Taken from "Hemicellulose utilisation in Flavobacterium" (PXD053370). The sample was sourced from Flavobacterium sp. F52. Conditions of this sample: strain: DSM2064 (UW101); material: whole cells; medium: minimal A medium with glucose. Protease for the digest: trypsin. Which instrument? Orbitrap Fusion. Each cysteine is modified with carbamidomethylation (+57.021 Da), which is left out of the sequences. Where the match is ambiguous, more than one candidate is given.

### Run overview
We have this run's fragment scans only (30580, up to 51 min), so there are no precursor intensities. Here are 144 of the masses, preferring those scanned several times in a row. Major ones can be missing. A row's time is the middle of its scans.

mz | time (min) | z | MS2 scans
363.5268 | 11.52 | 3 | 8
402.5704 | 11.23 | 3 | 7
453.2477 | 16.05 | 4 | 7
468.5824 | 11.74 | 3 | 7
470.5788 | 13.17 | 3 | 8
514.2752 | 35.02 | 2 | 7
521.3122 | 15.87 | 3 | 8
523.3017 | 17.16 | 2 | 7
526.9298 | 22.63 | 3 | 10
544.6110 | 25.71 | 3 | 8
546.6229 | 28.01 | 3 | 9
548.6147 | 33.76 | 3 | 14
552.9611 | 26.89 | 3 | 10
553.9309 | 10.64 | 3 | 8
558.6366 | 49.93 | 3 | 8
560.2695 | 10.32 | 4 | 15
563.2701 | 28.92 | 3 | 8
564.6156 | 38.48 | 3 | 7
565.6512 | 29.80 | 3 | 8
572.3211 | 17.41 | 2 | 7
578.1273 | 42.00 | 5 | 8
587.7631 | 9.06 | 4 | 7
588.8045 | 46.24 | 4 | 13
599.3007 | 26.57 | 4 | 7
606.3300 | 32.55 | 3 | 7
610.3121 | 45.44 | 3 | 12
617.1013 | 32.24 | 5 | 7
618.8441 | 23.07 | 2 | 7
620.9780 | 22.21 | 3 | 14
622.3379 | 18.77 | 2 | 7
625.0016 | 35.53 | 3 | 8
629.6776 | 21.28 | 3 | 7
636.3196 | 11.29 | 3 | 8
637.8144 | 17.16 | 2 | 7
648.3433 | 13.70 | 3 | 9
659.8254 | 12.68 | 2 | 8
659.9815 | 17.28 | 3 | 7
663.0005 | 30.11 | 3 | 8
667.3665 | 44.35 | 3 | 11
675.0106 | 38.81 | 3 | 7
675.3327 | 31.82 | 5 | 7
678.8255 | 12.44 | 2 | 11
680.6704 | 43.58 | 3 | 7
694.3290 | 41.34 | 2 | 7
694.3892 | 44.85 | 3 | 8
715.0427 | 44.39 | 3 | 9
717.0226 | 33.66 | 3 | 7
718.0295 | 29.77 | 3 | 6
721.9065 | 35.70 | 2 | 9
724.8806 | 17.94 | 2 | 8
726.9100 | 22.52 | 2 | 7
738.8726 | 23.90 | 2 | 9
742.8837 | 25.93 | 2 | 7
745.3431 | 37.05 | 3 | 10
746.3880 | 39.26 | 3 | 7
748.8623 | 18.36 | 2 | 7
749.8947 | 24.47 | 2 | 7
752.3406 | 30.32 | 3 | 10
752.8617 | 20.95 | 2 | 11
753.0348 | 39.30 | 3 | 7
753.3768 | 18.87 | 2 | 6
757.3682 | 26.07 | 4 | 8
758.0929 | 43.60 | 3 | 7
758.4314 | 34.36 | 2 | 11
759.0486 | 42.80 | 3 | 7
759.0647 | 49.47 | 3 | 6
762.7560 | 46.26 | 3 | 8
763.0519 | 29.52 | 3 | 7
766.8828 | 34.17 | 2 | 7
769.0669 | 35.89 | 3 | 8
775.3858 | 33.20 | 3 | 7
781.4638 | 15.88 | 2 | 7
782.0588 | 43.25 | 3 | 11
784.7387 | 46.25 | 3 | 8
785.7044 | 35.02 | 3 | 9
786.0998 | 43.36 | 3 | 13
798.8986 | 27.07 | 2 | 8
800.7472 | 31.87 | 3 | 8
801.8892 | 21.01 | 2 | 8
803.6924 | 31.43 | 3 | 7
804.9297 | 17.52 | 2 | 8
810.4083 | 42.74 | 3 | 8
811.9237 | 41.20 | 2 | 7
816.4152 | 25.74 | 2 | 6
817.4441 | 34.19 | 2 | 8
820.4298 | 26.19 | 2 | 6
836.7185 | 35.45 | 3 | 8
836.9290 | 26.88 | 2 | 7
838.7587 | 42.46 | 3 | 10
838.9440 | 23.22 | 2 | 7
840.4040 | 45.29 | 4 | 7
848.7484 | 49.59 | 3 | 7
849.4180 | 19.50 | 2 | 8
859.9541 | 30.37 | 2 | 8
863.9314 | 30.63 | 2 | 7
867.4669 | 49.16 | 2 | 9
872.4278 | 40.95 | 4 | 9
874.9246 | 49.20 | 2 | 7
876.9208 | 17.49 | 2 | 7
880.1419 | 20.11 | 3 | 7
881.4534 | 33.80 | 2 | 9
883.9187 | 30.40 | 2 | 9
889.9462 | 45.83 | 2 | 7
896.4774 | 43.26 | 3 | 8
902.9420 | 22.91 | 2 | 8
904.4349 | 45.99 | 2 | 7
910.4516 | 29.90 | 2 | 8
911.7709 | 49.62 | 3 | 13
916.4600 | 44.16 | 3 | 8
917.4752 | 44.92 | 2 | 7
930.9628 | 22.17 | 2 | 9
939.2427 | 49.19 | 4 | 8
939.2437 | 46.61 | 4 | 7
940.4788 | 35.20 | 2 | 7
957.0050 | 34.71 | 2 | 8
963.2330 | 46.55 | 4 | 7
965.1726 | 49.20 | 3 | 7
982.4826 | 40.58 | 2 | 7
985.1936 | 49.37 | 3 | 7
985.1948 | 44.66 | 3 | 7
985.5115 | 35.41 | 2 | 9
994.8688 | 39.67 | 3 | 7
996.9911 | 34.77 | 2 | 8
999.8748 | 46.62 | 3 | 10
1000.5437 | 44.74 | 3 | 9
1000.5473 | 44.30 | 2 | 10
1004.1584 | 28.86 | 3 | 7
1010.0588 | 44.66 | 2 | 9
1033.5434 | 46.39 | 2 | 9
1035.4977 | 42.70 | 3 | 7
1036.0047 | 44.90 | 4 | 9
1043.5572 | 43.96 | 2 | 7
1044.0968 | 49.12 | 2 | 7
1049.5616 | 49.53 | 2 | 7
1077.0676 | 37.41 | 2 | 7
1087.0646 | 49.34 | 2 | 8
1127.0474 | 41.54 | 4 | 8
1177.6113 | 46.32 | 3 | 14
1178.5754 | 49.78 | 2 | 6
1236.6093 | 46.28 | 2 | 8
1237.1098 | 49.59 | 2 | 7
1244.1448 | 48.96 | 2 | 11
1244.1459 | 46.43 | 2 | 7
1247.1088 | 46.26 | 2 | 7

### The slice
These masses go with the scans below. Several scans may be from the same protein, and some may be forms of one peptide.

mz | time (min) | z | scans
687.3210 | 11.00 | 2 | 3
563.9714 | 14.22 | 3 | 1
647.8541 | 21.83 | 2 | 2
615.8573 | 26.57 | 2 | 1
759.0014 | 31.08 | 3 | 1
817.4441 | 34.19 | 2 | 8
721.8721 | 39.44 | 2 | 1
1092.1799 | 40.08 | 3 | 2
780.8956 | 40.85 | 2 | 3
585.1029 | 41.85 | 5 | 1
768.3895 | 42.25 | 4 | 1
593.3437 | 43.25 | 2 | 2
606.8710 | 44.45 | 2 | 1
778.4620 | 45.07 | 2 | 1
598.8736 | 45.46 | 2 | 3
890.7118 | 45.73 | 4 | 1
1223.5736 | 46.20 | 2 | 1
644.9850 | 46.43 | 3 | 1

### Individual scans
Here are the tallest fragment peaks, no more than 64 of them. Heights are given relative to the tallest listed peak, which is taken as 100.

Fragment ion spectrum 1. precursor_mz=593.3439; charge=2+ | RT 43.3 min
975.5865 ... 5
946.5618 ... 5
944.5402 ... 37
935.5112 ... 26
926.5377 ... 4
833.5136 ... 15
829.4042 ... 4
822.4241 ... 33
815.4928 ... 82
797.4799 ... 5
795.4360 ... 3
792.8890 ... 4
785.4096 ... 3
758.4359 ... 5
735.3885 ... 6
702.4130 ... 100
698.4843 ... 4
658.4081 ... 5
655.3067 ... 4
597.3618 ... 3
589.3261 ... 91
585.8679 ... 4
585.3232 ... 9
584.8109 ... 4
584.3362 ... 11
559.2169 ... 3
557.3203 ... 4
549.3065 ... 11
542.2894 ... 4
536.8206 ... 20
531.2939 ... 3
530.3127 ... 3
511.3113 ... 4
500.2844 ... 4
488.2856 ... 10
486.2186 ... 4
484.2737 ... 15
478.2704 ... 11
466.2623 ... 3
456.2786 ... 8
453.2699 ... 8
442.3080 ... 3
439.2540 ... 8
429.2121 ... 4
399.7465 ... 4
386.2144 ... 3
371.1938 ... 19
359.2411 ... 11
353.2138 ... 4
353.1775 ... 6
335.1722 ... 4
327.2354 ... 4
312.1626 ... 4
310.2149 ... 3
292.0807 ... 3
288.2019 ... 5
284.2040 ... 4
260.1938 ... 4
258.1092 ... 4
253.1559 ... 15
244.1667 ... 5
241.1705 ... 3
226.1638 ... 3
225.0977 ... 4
Fragment assignments:
y2: 288.2019
y3: 359.2411
y4: 488.2856
y5: 589.3261
y6: 702.4130
y7: 815.4928
y8: 944.5402
b4: 371.1938
b5: 484.2737
b6: 597.3618
y7-H2O: 797.4799
y7-NH3²⁺: 399.7465
y8-H2O: 926.5377
b4-H2O: 353.1775
b5-H2O: 466.2623
a5: 456.2786
precursor-H2O²⁺: 584.3362
Assignment: GALELITEALR
Est. probability: 85%
Other contenders: GALELLTEALR (10%)
Mass alone cannot separate the I and L versions.

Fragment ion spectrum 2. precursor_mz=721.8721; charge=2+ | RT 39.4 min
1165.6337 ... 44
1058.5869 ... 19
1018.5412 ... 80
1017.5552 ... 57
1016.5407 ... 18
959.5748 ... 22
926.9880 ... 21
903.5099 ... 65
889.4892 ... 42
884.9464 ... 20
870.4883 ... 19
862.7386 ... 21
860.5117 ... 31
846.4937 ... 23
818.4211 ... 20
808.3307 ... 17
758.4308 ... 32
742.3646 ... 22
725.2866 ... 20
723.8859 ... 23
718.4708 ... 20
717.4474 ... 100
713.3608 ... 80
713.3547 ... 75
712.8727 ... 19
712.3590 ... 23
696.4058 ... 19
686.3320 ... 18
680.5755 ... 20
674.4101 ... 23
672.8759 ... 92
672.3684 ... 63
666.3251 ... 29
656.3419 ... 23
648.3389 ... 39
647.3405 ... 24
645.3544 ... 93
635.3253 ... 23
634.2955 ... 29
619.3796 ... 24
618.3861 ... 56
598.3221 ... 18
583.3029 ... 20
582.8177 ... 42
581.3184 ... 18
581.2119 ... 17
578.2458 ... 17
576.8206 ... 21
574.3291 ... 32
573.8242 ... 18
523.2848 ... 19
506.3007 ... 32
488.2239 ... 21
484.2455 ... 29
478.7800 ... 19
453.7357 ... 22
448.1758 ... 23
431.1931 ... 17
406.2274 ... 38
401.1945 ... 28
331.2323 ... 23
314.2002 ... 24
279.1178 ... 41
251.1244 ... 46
Fragment assignments:
y4: 406.2274
y6: 618.3861
y7: 717.4474
y8: 846.4937
y9: 903.5099
y10: 1017.5552
y11²⁺: 582.8177
y12²⁺: 656.3419
b2: 279.1178
y12-H2O²⁺: 647.3405
b7-NH3: 808.3307
a2: 251.1244
precursor-H2O²⁺: 712.8727
precursor-NH3²⁺: 713.3608
Assignment: MFFNGEVLVASTK
Est. probability: 99%
Other contenders: -

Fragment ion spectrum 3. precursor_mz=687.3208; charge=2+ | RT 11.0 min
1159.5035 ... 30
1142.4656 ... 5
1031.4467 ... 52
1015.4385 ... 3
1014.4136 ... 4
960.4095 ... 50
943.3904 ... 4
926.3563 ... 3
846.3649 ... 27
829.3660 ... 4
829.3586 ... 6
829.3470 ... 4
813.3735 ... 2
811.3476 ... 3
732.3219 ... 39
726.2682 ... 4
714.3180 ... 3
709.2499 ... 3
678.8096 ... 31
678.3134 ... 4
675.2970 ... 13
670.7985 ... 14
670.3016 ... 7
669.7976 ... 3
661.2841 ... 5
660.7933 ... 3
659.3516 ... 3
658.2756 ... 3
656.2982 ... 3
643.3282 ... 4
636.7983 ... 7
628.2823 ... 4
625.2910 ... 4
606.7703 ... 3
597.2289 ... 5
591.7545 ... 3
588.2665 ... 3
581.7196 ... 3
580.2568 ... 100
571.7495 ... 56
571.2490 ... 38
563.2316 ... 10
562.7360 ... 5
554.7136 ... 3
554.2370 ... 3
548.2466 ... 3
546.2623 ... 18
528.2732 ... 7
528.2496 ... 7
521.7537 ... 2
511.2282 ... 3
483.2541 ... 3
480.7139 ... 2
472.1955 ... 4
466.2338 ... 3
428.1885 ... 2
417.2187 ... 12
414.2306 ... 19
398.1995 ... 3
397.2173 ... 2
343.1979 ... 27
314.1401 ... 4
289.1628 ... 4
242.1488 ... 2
Fragment assignments:
y2: 289.1628
y4: 417.2187
y5: 546.2623
y6: 675.2970
y7: 732.3219
y8: 846.3649
y9: 960.4095
y9²⁺: 480.7139
y10: 1031.4467
y11: 1159.5035
y11²⁺: 580.2568
y12²⁺: 636.7983
b3: 343.1979
b4: 414.2306
b5: 528.2732
y5-H2O: 528.2496
y6-NH3: 658.2756
y7-H2O: 714.3180
y8-NH3: 829.3470
y9-NH3: 943.3904
y9-NH3²⁺: 472.1955
y10-NH3: 1014.4136
y11-NH3: 1142.4656
y11-H2O²⁺: 571.2490
y11-NH3²⁺: 571.7495
y12-NH3²⁺: 628.2823
b6-NH3: 625.2910
b8-NH3: 811.3476
precursor-H2O²⁺: 678.3134
precursor-NH3²⁺: 678.8096
internal-IQ: 242.1488
internal-QANN: 428.1885
Assignment: TIQANNGEEGANR
Est. probability: 99%
Other contenders: -

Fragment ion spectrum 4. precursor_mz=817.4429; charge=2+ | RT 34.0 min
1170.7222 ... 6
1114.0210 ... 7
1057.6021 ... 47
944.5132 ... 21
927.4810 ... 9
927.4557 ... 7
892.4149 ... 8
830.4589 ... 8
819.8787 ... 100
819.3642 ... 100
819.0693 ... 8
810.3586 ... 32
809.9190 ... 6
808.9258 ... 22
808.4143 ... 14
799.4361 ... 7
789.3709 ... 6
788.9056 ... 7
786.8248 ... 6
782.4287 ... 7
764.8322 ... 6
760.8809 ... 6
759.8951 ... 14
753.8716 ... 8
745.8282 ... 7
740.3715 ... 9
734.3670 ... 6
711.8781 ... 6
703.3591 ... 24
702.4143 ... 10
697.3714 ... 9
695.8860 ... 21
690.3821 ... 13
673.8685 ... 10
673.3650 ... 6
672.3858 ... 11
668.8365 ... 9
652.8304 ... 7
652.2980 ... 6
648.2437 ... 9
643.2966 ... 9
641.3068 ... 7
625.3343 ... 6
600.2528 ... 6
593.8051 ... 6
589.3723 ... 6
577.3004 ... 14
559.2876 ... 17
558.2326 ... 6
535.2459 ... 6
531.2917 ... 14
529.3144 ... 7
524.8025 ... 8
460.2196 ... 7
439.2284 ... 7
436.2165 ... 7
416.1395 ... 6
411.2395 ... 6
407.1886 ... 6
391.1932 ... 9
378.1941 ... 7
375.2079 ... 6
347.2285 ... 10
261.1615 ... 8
Fragment assignments:
y3: 347.2285
y6: 702.4143
y8: 944.5132
y9: 1057.6021
y12²⁺: 695.8860
b4: 407.1886
b6: 577.3004
b7: 690.3821
y8-NH3: 927.4810
b6-H2O: 559.2876
precursor-NH3²⁺: 808.9258
Assignment: GSVYGILNQNQLVTK
Est. probability: 99%
Other contenders: -

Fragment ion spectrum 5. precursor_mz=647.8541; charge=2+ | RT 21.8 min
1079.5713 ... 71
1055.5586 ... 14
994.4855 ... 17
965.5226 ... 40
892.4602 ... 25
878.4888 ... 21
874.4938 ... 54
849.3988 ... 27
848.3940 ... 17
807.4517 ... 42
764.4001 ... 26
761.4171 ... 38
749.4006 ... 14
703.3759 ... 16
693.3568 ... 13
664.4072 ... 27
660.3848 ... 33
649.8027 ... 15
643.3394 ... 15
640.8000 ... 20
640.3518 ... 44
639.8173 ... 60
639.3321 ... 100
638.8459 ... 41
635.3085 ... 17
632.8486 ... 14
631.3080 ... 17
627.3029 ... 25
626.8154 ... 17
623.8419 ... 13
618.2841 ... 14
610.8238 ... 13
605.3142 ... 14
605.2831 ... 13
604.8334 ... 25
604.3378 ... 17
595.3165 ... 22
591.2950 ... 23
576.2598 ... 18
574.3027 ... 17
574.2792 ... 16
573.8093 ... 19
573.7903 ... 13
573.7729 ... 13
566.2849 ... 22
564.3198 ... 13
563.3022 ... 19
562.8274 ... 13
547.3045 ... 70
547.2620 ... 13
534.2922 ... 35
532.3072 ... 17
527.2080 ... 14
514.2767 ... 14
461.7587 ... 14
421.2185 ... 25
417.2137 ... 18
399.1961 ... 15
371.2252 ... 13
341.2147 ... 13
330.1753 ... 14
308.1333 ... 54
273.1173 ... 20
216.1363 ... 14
Fragment assignments:
y5: 547.3045
y6: 660.3848
y7: 807.4517
y8: 878.4888
y9: 965.5226
y10: 1079.5713
y11²⁺: 604.3378
b2: 216.1363
b3: 330.1753
b4: 417.2137
b6: 635.3085
y3-H2O: 371.2252
y11-H2O²⁺: 595.3165
b4-H2O: 399.1961
b6-NH3: 618.2841
b11-NH3²⁺: 566.2849
precursor-H2O²⁺: 638.8459
precursor-NH3²⁺: 639.3321
internal-NSA: 273.1173
Assignment: SKNSAFLGTELK
Est. probability: 99%
Other contenders: -

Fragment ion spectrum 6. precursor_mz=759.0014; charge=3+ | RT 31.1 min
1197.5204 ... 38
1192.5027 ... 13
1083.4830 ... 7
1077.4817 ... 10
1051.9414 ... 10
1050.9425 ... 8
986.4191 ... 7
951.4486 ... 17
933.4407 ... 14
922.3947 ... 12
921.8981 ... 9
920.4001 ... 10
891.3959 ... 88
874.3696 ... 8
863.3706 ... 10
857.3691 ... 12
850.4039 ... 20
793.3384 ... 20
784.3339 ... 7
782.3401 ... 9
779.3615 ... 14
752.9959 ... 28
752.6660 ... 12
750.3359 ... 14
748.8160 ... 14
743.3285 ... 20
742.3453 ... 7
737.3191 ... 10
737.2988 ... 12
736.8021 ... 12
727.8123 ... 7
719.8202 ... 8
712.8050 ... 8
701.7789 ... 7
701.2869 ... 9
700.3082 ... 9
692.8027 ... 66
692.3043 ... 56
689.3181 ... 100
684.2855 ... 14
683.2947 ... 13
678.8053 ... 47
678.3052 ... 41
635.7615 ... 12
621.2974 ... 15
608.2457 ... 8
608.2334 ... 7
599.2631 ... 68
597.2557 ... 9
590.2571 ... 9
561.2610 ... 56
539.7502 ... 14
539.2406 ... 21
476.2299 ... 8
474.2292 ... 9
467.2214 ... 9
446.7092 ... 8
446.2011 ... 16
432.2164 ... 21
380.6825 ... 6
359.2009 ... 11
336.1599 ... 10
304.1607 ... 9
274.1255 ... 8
Fragment assignments: no assignments
Assignment: none found
Part of the spectrum fits: IGEVHDGAATMDWMAQEQER (3+), giving y2 304.1607, y4 561.2610, y5 689.3181, b9 850.4039, y7 891.3959, b10 951.4486, y8 1077.4817, y9 1192.5027, b12 1197.5204

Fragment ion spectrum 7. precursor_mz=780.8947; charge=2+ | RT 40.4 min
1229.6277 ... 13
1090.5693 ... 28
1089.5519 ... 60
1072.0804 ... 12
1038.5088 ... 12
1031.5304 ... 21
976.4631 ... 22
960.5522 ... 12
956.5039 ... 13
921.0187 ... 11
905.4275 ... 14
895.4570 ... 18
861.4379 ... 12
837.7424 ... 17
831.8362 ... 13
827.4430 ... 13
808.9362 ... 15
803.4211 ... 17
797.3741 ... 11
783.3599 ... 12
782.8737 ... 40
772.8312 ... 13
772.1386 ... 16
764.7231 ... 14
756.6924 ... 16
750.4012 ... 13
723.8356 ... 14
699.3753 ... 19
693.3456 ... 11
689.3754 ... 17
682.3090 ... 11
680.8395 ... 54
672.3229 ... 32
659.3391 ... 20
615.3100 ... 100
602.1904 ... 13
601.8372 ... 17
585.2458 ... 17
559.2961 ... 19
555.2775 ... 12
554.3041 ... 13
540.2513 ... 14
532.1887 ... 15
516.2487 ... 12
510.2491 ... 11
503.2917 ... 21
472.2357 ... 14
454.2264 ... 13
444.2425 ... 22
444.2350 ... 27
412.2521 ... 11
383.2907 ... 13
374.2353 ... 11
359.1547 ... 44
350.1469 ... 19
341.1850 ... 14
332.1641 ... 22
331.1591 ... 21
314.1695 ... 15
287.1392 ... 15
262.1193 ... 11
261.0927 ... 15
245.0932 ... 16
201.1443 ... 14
Fragment assignments:
y5: 559.2961
y7: 803.4211
y9: 1031.5304
y11: 1229.6277
y12²⁺: 680.8395
b3: 332.1641
y12-NH3²⁺: 672.3229
Assignment: SIMPTLDMIGVNNR
Est. probability: 90%
Other contenders: -

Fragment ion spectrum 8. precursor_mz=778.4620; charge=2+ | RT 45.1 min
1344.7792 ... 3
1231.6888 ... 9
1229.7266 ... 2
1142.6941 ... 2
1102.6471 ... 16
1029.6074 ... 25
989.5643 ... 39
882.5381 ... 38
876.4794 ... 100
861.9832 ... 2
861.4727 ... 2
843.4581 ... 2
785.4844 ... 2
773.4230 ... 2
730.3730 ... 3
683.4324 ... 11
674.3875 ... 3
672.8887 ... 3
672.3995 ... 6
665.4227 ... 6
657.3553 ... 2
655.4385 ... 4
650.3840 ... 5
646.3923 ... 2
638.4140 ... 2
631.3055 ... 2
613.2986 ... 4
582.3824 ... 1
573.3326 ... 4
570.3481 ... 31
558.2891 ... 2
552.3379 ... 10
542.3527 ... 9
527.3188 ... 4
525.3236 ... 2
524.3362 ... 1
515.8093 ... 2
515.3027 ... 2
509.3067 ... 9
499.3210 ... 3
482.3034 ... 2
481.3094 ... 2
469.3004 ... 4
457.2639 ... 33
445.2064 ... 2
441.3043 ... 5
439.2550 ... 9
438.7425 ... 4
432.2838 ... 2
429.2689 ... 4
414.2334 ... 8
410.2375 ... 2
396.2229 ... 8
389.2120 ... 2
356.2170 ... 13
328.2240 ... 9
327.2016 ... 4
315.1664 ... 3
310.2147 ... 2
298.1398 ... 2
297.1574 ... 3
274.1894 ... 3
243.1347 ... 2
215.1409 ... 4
Fragment assignments:
y2: 274.1894
y3: 389.2120
y5: 573.3326
y6: 672.3995
y7: 785.4844
y8: 882.5381
y9: 1029.6074
y9²⁺: 515.3027
y10: 1142.6941
y11: 1229.7266
b3: 327.2016
b4: 414.2334
b5: 527.3188
b6: 674.3875
b4-H2O: 396.2229
b5-H2O: 509.3067
b6-NH3: 657.3553
a5: 499.3210
a6: 646.3923
internal-LNS-H2O: 297.1574
internal-LNS: 315.1664
y9²⁺+i: 515.8093
Assignment: VLNSIFPLVALDVR
Est. probability: 99%
Other contenders: -

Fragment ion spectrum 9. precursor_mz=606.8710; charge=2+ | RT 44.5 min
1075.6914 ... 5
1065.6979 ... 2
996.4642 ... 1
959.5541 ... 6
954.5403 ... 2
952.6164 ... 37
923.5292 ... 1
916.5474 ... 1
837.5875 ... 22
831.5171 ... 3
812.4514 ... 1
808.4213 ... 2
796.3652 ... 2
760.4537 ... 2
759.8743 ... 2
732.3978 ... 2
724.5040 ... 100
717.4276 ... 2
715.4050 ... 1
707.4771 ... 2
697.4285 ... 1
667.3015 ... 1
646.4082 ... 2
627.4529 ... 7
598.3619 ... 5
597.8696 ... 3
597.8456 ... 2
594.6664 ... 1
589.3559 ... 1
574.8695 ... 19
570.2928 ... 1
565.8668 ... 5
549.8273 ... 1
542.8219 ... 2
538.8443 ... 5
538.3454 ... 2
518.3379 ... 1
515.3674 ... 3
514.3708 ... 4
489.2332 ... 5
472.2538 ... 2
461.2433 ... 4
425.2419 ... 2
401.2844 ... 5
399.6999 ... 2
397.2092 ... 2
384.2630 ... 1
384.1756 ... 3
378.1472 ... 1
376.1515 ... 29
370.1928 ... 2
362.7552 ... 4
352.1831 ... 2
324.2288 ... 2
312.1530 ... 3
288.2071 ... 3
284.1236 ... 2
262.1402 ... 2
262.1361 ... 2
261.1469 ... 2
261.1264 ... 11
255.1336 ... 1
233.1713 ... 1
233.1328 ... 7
Fragment assignments:
y3: 401.2844
y4: 514.3708
y5: 627.4529
y6: 724.5040
y6²⁺: 362.7552
y7: 837.5875
y8: 952.6164
y9: 1065.6979
b2: 261.1264
b3: 376.1515
b4: 489.2332
b7: 812.4514
y3-NH3: 384.2630
y6-NH3: 707.4771
b3-CH4SO: 312.1530
a2: 233.1328
a4: 461.2433
precursor-CH4SO²⁺: 574.8695
precursor-H2O²⁺: 597.8696
precursor-NH3²⁺: 598.3619
internal-LPI: 324.2288
Assignment: M(+15.99)LDLPILILR
Est. probability: 99%
Other contenders: -

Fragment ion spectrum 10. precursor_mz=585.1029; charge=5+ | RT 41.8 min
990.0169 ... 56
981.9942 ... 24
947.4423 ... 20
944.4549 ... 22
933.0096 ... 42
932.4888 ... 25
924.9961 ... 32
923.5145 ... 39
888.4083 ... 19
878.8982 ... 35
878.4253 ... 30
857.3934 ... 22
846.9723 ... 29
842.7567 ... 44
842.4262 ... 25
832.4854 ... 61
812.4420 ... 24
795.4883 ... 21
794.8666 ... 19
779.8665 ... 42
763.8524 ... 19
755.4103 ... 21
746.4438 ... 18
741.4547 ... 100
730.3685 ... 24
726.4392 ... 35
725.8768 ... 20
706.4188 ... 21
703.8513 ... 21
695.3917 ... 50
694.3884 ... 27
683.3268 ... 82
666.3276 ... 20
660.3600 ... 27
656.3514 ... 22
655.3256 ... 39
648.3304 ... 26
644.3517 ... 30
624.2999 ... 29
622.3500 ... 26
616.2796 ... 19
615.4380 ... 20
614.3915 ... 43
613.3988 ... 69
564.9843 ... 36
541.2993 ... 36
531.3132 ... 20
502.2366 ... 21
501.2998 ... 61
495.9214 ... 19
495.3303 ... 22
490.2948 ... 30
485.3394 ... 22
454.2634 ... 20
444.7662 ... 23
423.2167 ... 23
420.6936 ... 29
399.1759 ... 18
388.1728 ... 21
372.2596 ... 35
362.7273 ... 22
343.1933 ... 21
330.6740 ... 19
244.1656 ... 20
Fragment assignments:
y2: 244.1656
y3: 372.2596
y4: 485.3394
y5: 613.3988
y6: 741.4547
y7²⁺: 444.7662
y12²⁺: 746.4438
y16²⁺: 932.4888
y17²⁺: 990.0169
b14²⁺: 779.8665
y6-NH3²⁺: 362.7273
y16-H2O²⁺: 923.5145
internal-HFN: 399.1759
Assignment: IGQVHFNFN(+0.98)GDAEKLQSFFQQIKPK
Est. probability: 70%
Other contenders: IGQVHFN(+0.98)FNGDAEKLQSFFQQIKPK (15%); another sequence or form (15%)

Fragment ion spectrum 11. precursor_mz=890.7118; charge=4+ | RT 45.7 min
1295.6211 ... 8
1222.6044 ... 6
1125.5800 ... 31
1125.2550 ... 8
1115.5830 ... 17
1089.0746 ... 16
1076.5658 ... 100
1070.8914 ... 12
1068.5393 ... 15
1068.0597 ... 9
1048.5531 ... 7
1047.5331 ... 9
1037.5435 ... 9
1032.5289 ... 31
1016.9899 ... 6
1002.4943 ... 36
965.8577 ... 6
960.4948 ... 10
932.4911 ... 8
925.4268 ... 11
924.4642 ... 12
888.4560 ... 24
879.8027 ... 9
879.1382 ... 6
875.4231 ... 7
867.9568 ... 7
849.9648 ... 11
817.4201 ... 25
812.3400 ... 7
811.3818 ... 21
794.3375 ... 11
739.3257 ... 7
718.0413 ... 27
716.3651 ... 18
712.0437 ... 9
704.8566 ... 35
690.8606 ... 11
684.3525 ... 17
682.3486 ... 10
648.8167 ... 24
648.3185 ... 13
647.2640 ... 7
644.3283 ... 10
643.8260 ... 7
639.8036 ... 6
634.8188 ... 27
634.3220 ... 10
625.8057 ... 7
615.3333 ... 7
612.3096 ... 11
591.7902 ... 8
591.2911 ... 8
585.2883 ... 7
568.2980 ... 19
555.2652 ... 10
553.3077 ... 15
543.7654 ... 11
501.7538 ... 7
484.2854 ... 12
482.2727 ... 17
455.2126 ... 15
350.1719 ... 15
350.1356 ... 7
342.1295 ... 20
Fragment assignments:
y4: 482.2727
y5: 553.3077
y6: 716.3651
y7: 817.4201
y8: 888.4560
y9: 1002.4943
y9²⁺: 501.7538
y10: 1115.5830
y19²⁺: 1076.5658
y19³⁺: 718.0413
y23³⁺: 879.1382
y25³⁺: 965.8577
y28³⁺: 1070.8914
y29³⁺: 1125.2550
b3: 350.1719
b7: 812.3400
b8: 925.4268
b10²⁺: 591.2911
b11: 1295.6211
b11²⁺: 648.3185
b12²⁺: 704.8566
b15²⁺: 875.4231
y19-NH3²⁺: 1068.0597
b6-H2O: 647.2640
b7-H2O: 794.3375
b11-NH3²⁺: 639.8036
internal-PDE: 342.1295
internal-YAD: 350.1356
internal-IPDE: 455.2126
internal-IKQN: 484.2854
internal-PDELL: 568.2980
b10²⁺+i: 591.7902
Assignment: SVYADEFIKQNIPDELLNEILINATYAPTHK
Est. probability: 99%
Other contenders: -

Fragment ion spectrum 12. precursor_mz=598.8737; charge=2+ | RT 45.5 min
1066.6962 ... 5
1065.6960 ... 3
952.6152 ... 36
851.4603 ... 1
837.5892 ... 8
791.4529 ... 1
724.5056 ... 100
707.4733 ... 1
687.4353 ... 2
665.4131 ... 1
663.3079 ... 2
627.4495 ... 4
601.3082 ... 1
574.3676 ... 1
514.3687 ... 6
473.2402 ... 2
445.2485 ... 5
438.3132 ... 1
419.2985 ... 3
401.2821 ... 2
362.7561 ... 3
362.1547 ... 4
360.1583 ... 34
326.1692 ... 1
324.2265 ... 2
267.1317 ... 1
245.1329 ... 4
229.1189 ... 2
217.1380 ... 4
Relative to scan 9, this peptide measures about 15.99 Da lighter. Shared peaks include that scan's y3, y4, y5, y6, y6²⁺, y7, y8 and y9. Shifted by that mass: that scan's b2 to 245.1329, b3 to 360.1583, b4 to 473.2402.
Fragment assignments:
y3: 401.2821
y4: 514.3687
y5: 627.4495
y6: 724.5056
y6²⁺: 362.7561
y7: 837.5892
y7²⁺: 419.2985
y8: 952.6152
y9: 1065.6960
b2: 245.1329
b3: 360.1583
b4: 473.2402
y6-NH3: 707.4733
a2: 217.1380
a4: 445.2485
internal-LD: 229.1189
internal-LPI: 324.2265
internal-DLP: 326.1692
Assignment: MLDLPILILR
Est. probability: 99%
Other contenders: -

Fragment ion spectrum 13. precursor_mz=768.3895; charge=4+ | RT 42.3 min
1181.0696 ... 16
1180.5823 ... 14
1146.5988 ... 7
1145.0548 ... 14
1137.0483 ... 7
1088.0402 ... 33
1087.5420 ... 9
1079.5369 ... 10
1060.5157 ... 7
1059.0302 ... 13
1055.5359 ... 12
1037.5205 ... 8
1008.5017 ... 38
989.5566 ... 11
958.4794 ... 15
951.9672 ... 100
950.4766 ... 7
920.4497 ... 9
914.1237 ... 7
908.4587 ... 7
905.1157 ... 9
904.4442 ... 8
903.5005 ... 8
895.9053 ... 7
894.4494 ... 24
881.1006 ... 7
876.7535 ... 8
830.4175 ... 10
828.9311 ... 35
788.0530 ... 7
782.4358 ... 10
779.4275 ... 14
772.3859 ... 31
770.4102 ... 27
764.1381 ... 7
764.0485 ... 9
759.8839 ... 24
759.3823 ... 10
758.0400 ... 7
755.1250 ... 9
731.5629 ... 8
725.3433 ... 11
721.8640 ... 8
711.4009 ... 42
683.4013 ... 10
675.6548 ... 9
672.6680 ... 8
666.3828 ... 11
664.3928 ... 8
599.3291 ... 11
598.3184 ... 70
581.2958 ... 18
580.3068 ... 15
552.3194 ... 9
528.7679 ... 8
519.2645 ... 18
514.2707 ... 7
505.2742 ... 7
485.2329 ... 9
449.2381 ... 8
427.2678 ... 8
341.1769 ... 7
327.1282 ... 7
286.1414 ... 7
Fragment assignments:
y5: 664.3928
y6: 779.4275
y8: 989.5566
y12²⁺: 721.8640
y13²⁺: 772.3859
y14²⁺: 828.9311
y15²⁺: 894.4494
y16²⁺: 951.9672
y17²⁺: 1008.5017
y17³⁺: 672.6680
y18²⁺: 1059.0302
y19²⁺: 1087.5420
y20²⁺: 1145.0548
y21²⁺: 1180.5823
b6: 598.3184
b7: 711.4009
b8: 782.4358
b11: 1055.5359
b6-H2O: 580.3068
b6-NH3: 581.2958
b11-H2O: 1037.5205
precursor-NH3⁴⁺: 764.1381
internal-LN(+0.98)G: 286.1414
Assignment: QALLN(+0.98)GIADGTIDMITSDHNPIDIEFKK
Est. probability: 85%
Other contenders: Q(+0.98)ALLNGIADGTIDMITSDHNPIDIEFKK (5%)
The site of the modification is ambiguous.

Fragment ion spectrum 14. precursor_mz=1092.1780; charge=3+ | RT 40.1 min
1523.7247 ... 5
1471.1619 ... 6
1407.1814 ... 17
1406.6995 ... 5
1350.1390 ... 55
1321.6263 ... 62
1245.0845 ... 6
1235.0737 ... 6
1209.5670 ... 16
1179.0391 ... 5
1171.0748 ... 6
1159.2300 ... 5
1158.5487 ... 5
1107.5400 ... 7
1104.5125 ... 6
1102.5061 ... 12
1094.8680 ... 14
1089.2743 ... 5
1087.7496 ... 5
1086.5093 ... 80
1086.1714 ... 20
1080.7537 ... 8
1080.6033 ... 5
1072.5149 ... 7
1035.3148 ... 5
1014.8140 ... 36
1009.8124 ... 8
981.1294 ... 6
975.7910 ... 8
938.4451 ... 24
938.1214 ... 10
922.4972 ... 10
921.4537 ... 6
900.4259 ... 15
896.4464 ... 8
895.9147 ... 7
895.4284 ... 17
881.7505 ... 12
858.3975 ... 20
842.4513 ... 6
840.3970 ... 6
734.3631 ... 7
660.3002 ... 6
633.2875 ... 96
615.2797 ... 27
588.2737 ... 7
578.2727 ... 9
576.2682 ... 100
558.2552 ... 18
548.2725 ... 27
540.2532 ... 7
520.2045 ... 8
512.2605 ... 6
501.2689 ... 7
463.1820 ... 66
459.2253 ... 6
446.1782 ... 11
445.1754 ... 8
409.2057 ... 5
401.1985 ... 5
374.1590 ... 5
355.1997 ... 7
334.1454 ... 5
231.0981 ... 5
Fragment assignments: no assignments
Assignment: none found
Part of the spectrum fits: TMTEIGPGATIYSYGEHPYVWNGTASTLTR (3+), giving b3 334.1454, b4 463.1820, b5 576.2682, b6 633.2875, b9 858.3975

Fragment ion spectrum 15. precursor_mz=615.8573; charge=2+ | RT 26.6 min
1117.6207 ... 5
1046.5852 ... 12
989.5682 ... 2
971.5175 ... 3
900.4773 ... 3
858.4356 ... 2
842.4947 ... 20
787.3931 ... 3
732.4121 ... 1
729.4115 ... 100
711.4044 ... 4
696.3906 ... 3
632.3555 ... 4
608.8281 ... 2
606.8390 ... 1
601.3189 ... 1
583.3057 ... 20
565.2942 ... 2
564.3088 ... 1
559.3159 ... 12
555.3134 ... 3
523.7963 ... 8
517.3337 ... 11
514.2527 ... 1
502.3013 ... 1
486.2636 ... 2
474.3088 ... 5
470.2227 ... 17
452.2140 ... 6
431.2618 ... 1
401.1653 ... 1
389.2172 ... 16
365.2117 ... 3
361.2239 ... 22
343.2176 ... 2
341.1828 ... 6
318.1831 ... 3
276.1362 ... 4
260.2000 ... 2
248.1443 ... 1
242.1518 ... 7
Fragment assignments:
y2: 260.2000
y4: 517.3337
y5: 632.3555
y6: 729.4115
y6²⁺: 365.2117
y7: 842.4947
y8: 989.5682
y9: 1046.5852
y9²⁺: 523.7963
y10: 1117.6207
y10²⁺: 559.3159
b3: 242.1518
b4: 389.2172
b5: 502.3013
b9: 971.5175
b9²⁺: 486.2636
y6-H2O: 711.4044
a4: 361.2239
a5: 474.3088
internal-AGF: 276.1362
internal-GFI: 318.1831
internal-PDK: 341.1828
internal-PDKE: 470.2227
internal-PDKEI: 583.3057
Assignment: LAGFIPDKEIK
Est. probability: 99%
Other contenders: -

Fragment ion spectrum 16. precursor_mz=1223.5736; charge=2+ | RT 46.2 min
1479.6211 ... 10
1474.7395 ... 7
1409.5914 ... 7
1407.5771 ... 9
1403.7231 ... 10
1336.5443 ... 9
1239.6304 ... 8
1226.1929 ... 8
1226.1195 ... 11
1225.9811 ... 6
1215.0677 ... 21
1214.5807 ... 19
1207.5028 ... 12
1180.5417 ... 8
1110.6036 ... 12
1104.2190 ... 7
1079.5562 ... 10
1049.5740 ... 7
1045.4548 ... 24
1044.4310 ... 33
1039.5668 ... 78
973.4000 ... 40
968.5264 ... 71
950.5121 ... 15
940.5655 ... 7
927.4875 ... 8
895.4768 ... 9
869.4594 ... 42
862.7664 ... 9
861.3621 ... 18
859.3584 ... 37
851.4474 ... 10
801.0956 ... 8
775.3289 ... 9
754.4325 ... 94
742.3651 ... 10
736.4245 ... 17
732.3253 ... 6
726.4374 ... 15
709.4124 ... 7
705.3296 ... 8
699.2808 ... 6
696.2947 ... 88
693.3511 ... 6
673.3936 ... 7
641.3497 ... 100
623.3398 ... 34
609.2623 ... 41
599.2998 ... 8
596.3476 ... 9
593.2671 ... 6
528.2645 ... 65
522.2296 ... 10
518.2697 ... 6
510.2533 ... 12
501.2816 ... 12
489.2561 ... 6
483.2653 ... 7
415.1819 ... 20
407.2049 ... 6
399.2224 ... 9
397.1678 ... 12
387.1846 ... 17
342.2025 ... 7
Fragment assignments:
y3: 407.2049
y4: 522.2296
y5: 609.2623
y6: 696.2947
y7: 859.3584
y8: 973.4000
y9: 1044.4310
y10: 1207.5028
y11: 1336.5443
y12: 1407.5771
b4: 415.1819
b5: 528.2645
b6: 641.3497
b7: 754.4325
b8: 869.4594
b9: 968.5264
b10: 1039.5668
b11: 1110.6036
b12: 1239.6304
b4-H2O: 397.1678
b5-H2O: 510.2533
b6-H2O: 623.3398
b7-H2O: 736.4245
b8-H2O: 851.4474
b9-H2O: 950.5121
a4: 387.1846
a7: 726.4374
precursor-H2O²⁺: 1214.5807
precursor-NH3²⁺: 1215.0677
internal-DLL: 342.2025
internal-GDLL: 399.2224
Assignment: EGDLLLLDVAAEYANYSSDMTR
Est. probability: 99%
Other contenders: -

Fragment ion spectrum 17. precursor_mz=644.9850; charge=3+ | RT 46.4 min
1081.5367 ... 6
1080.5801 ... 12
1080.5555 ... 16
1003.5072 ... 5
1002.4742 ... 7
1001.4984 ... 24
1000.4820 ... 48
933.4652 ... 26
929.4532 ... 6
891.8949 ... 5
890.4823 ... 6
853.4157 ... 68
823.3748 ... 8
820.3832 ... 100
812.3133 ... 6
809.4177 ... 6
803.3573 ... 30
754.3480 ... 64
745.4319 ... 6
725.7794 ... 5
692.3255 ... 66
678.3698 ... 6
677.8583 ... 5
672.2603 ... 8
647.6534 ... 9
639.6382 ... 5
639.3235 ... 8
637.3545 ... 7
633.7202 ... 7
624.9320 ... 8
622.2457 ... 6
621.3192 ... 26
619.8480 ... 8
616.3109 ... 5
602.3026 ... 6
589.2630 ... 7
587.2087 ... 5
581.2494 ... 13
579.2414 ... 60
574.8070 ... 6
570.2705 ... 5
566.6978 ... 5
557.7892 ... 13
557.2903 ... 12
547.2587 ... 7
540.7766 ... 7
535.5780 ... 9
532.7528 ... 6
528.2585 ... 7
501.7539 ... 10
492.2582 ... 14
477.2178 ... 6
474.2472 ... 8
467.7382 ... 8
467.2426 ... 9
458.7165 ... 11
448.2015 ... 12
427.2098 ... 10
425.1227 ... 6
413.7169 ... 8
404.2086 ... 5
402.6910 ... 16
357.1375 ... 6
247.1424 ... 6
Fragment assignments:
y4: 448.2015
y5: 579.2414
y6: 692.3255
y7: 820.3832
y8: 933.4652
y8²⁺: 467.2426
y9²⁺: 540.7766
b5: 492.2582
b6: 639.3235
b7: 754.3480
b8: 853.4157
b8²⁺: 427.2098
b9: 1000.4820
b10²⁺: 557.2903
b11²⁺: 621.3192
b12²⁺: 677.8583
y7-NH3: 803.3573
b5-H2O: 474.2472
internal-VF: 247.1424
b10²⁺+i: 557.7892
Assignment: AHPSVFDVFLQIMDEGK
Est. probability: 99%
Other contenders: -

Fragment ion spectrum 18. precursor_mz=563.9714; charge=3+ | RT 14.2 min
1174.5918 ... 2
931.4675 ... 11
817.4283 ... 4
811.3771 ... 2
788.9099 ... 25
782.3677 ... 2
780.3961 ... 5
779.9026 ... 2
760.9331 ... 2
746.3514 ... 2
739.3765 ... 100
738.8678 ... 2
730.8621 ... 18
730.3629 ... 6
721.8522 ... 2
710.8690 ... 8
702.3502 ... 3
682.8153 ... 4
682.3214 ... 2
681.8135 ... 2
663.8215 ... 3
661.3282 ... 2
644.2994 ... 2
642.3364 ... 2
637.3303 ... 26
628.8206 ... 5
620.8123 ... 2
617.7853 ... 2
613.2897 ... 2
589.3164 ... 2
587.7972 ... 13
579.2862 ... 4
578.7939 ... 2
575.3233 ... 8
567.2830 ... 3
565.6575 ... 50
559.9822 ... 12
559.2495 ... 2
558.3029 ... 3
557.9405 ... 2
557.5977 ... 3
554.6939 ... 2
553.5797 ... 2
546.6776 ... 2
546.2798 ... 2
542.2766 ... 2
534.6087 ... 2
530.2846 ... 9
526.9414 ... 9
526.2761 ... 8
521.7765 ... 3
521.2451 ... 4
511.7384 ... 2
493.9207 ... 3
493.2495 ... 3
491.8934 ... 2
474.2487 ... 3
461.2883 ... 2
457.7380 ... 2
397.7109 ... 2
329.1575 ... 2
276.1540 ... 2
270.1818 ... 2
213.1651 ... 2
Fragment assignments:
y4: 461.2883
y5: 575.3233
y7: 817.4283
y8: 931.4675
y9²⁺: 530.2846
y10: 1174.5918
y10²⁺: 587.7972
y11²⁺: 637.3303
y12²⁺: 710.8690
y12³⁺: 474.2487
y13²⁺: 739.3765
y13³⁺: 493.2495
y14²⁺: 788.9099
y14³⁺: 526.2761
b3: 270.1818
b10²⁺: 558.3029
y9-NH3²⁺: 521.7765
y10-H2O²⁺: 578.7939
y10-NH3²⁺: 579.2862
y11-NH3²⁺: 628.8206
y12-NH3²⁺: 702.3502
y13-H2O²⁺: 730.3629
y13-NH3²⁺: 730.8621
y14-H2O²⁺: 779.9026
y14-NH3²⁺: 780.3961
Assignment: IVGFVDKNNQNASKR
Est. probability: 99%
Other contenders: -

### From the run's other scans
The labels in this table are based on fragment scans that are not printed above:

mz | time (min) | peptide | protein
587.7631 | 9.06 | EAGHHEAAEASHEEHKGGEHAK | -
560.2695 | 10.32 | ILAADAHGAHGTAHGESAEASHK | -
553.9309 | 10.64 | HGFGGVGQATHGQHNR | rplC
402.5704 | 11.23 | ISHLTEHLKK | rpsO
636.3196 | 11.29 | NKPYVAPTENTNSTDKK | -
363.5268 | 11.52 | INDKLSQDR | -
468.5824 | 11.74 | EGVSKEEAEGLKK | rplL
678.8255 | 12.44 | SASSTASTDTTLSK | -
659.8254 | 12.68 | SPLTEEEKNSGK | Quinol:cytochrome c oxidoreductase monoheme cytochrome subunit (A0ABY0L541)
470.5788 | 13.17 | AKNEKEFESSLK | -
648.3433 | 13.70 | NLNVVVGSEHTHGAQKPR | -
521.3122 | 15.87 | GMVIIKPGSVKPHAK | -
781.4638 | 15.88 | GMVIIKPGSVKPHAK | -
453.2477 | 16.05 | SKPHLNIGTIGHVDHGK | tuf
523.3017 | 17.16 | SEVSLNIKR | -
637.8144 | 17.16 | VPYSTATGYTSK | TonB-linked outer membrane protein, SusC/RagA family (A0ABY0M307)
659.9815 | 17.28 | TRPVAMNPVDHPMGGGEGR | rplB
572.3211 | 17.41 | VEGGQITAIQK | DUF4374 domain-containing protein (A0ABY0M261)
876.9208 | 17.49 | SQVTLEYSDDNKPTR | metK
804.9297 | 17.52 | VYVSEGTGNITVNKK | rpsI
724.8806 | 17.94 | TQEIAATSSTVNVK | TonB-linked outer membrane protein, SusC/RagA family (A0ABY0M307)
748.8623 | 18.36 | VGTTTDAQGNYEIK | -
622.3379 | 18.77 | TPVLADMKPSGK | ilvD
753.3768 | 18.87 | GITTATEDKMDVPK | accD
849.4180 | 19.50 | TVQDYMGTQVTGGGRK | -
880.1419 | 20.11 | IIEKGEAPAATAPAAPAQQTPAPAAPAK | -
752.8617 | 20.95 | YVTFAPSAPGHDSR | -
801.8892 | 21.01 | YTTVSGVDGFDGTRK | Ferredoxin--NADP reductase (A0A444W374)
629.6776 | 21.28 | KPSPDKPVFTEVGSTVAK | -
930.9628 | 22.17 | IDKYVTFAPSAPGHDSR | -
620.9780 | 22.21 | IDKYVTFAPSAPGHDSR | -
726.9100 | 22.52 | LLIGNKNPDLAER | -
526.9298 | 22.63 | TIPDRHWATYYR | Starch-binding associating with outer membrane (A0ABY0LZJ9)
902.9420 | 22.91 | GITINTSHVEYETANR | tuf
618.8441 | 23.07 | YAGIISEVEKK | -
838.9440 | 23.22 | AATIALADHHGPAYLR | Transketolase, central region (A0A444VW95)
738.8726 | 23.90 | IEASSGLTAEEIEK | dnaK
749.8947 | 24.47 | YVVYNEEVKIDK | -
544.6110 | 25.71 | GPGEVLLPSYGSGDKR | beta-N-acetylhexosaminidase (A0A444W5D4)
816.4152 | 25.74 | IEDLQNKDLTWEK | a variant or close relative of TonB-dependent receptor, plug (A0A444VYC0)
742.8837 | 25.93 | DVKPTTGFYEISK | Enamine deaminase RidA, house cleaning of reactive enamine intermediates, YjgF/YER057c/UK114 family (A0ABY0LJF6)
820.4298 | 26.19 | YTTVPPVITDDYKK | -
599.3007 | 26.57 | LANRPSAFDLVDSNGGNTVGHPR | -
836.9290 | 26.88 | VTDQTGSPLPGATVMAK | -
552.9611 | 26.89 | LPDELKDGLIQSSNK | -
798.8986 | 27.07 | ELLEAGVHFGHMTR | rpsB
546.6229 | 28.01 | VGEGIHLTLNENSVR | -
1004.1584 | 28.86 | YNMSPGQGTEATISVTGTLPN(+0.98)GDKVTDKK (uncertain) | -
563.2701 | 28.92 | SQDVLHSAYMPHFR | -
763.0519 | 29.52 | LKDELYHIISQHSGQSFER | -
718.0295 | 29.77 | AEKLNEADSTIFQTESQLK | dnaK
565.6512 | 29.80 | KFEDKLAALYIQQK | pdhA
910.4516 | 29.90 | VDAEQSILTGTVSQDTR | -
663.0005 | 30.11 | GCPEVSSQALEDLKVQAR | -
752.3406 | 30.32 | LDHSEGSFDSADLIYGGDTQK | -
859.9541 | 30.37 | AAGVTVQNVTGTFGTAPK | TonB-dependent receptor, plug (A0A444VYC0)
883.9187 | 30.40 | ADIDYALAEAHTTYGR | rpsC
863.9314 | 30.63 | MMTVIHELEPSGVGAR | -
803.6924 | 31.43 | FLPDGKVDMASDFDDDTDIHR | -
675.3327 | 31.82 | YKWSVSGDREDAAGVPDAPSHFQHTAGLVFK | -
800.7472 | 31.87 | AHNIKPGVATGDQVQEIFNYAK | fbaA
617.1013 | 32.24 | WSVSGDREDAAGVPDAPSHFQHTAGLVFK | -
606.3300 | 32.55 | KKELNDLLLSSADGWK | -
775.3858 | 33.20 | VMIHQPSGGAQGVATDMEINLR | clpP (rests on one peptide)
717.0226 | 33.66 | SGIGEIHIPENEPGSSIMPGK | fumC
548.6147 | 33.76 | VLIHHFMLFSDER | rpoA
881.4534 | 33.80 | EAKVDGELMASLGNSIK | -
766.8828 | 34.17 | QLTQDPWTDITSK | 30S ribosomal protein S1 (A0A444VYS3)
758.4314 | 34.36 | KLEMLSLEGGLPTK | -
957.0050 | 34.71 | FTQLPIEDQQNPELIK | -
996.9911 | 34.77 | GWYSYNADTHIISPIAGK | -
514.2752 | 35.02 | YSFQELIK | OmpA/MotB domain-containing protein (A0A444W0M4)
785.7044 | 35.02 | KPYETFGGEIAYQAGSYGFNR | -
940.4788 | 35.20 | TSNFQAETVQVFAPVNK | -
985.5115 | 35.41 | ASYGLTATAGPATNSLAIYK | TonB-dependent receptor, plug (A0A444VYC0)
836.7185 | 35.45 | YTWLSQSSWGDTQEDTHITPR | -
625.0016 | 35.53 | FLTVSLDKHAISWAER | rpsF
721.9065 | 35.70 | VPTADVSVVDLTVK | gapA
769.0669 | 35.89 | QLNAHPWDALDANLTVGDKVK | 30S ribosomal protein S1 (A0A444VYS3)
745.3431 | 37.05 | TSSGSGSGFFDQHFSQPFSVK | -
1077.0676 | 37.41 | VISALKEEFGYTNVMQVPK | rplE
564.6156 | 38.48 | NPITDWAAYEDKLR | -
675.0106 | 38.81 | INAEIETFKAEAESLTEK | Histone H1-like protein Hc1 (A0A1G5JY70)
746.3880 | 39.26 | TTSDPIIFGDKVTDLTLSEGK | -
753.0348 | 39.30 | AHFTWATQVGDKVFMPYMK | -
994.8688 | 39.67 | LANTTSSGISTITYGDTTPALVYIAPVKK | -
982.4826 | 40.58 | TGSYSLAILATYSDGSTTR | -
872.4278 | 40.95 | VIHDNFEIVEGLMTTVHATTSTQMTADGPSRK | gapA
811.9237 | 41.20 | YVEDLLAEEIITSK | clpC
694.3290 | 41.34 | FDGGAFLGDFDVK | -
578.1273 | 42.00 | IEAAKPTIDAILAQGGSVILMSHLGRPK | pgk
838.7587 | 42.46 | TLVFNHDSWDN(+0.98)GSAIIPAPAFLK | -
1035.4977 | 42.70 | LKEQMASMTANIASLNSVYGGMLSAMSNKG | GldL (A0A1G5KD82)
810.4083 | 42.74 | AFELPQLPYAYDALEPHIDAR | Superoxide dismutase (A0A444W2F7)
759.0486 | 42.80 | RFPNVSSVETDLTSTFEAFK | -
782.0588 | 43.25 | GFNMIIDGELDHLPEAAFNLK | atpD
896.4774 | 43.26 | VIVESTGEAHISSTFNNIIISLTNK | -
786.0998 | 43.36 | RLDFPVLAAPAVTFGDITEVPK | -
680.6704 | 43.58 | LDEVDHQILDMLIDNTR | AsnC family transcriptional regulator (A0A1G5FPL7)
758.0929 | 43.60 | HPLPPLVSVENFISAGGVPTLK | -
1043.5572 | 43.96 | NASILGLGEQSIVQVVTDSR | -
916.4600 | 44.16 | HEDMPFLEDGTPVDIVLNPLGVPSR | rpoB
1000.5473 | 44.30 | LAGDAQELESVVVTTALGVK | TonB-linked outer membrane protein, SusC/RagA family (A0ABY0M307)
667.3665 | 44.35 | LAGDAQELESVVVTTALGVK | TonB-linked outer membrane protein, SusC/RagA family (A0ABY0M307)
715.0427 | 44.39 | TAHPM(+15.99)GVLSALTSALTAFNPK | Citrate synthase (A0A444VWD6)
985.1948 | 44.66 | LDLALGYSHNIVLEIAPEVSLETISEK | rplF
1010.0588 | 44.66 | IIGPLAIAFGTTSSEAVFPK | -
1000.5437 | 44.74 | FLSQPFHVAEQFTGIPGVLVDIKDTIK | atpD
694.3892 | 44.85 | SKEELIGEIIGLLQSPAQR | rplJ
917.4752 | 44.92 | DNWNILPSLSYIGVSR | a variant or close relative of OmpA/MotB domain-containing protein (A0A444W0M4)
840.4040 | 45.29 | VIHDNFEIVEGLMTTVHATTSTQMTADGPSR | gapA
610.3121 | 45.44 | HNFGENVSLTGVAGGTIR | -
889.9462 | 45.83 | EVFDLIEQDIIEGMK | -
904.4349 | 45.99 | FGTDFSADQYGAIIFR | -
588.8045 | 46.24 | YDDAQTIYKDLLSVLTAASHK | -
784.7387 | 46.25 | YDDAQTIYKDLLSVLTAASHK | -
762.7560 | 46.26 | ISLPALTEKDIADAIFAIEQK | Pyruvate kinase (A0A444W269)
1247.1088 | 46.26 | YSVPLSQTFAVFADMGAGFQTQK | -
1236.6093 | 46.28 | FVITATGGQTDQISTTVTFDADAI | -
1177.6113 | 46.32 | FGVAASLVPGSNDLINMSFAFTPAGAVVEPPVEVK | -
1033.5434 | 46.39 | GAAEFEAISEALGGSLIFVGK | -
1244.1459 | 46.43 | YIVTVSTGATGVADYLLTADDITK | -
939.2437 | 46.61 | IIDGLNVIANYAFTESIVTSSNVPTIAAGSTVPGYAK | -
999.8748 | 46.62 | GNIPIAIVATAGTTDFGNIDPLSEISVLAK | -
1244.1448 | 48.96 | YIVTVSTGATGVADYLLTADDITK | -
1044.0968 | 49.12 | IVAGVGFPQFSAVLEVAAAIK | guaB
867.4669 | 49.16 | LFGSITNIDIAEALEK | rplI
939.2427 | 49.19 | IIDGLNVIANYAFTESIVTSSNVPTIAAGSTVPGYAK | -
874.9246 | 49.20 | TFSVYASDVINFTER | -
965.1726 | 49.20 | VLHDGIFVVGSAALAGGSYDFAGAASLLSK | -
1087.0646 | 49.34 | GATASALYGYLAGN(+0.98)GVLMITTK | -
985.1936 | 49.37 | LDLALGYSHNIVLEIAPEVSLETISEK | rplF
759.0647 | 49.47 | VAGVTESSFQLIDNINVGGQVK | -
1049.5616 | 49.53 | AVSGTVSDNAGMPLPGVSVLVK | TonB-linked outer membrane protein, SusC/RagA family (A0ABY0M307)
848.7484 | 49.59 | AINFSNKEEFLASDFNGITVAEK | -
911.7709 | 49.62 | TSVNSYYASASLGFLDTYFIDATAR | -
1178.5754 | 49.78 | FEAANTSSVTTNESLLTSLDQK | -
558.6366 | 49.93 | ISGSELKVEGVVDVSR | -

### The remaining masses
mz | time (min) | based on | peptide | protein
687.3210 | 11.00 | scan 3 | TIQANNGEEGANR | -
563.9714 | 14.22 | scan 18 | IVGFVDKNNQNASKR | pglF
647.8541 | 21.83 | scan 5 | SKNSAFLGTELK | Amidohydrolase (A0A444VUU8)
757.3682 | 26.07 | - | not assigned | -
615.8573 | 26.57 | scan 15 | LAGFIPDKEIK | pglF
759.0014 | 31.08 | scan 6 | not assigned | -
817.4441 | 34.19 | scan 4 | GSVYGILNQNQLVTK | Amidohydrolase (A0A444VUU8)
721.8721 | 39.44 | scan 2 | MFFNGEVLVASTK | -
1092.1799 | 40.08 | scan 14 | not assigned | -
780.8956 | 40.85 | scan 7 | SIMPTLDMIGVNNR | -
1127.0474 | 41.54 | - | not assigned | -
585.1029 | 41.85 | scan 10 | IGQVHFNFN(+0.98)GDAEKLQSFFQQIKPK (uncertain) | -
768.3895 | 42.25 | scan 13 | QALLN(+0.98)GIADGTIDMITSDHNPIDIEFKK (site uncertain) | Amidohydrolase (A0A444VUU8)
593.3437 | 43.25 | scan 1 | GALELITEALR | Oxidoreductase (A0AAC9D172)
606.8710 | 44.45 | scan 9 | M(+15.99)LDLPILILR | pglF
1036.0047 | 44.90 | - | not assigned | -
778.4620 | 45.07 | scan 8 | VLNSIFPLVALDVR | Oxidoreductase (A0AAC9D172)
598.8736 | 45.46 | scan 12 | MLDLPILILR | pglF
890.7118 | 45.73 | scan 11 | SVYADEFIKQNIPDELLNEILINATYAPTHK | -
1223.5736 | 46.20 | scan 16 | EGDLLLLDVAAEYANYSSDMTR | -
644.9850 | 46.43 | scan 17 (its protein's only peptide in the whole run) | AHPSVFDVFLQIMDEGK | ATPase (A0A444VTN5) (rests on one peptide)
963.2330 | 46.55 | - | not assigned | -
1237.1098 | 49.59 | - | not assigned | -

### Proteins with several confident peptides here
- Scans 1 and 8: 2 peptides of Oxidoreductase (BB050_03022, A0AAC9D172, Flavobacterium anhuiense). These scans cover residues 39-52 and 147-157 of its 267 residues.
- Scans 4, 5 and 13: 3 peptides of Amidohydrolase (NU08_3613, A0A444VUU8, Flavobacterium anhuiense). These scans cover residues 288-315 and 390-416 of its 416 residues.
- Scans 9, 12, 15 and 18: 3 peptides of UDP-N-acetyl-alpha-D-glucosamine C6 dehydratase (pglF, A0AAC9GI87, Flavobacterium anhuiense). These scans cover residues 200-224 and 559-569 of its 655 residues.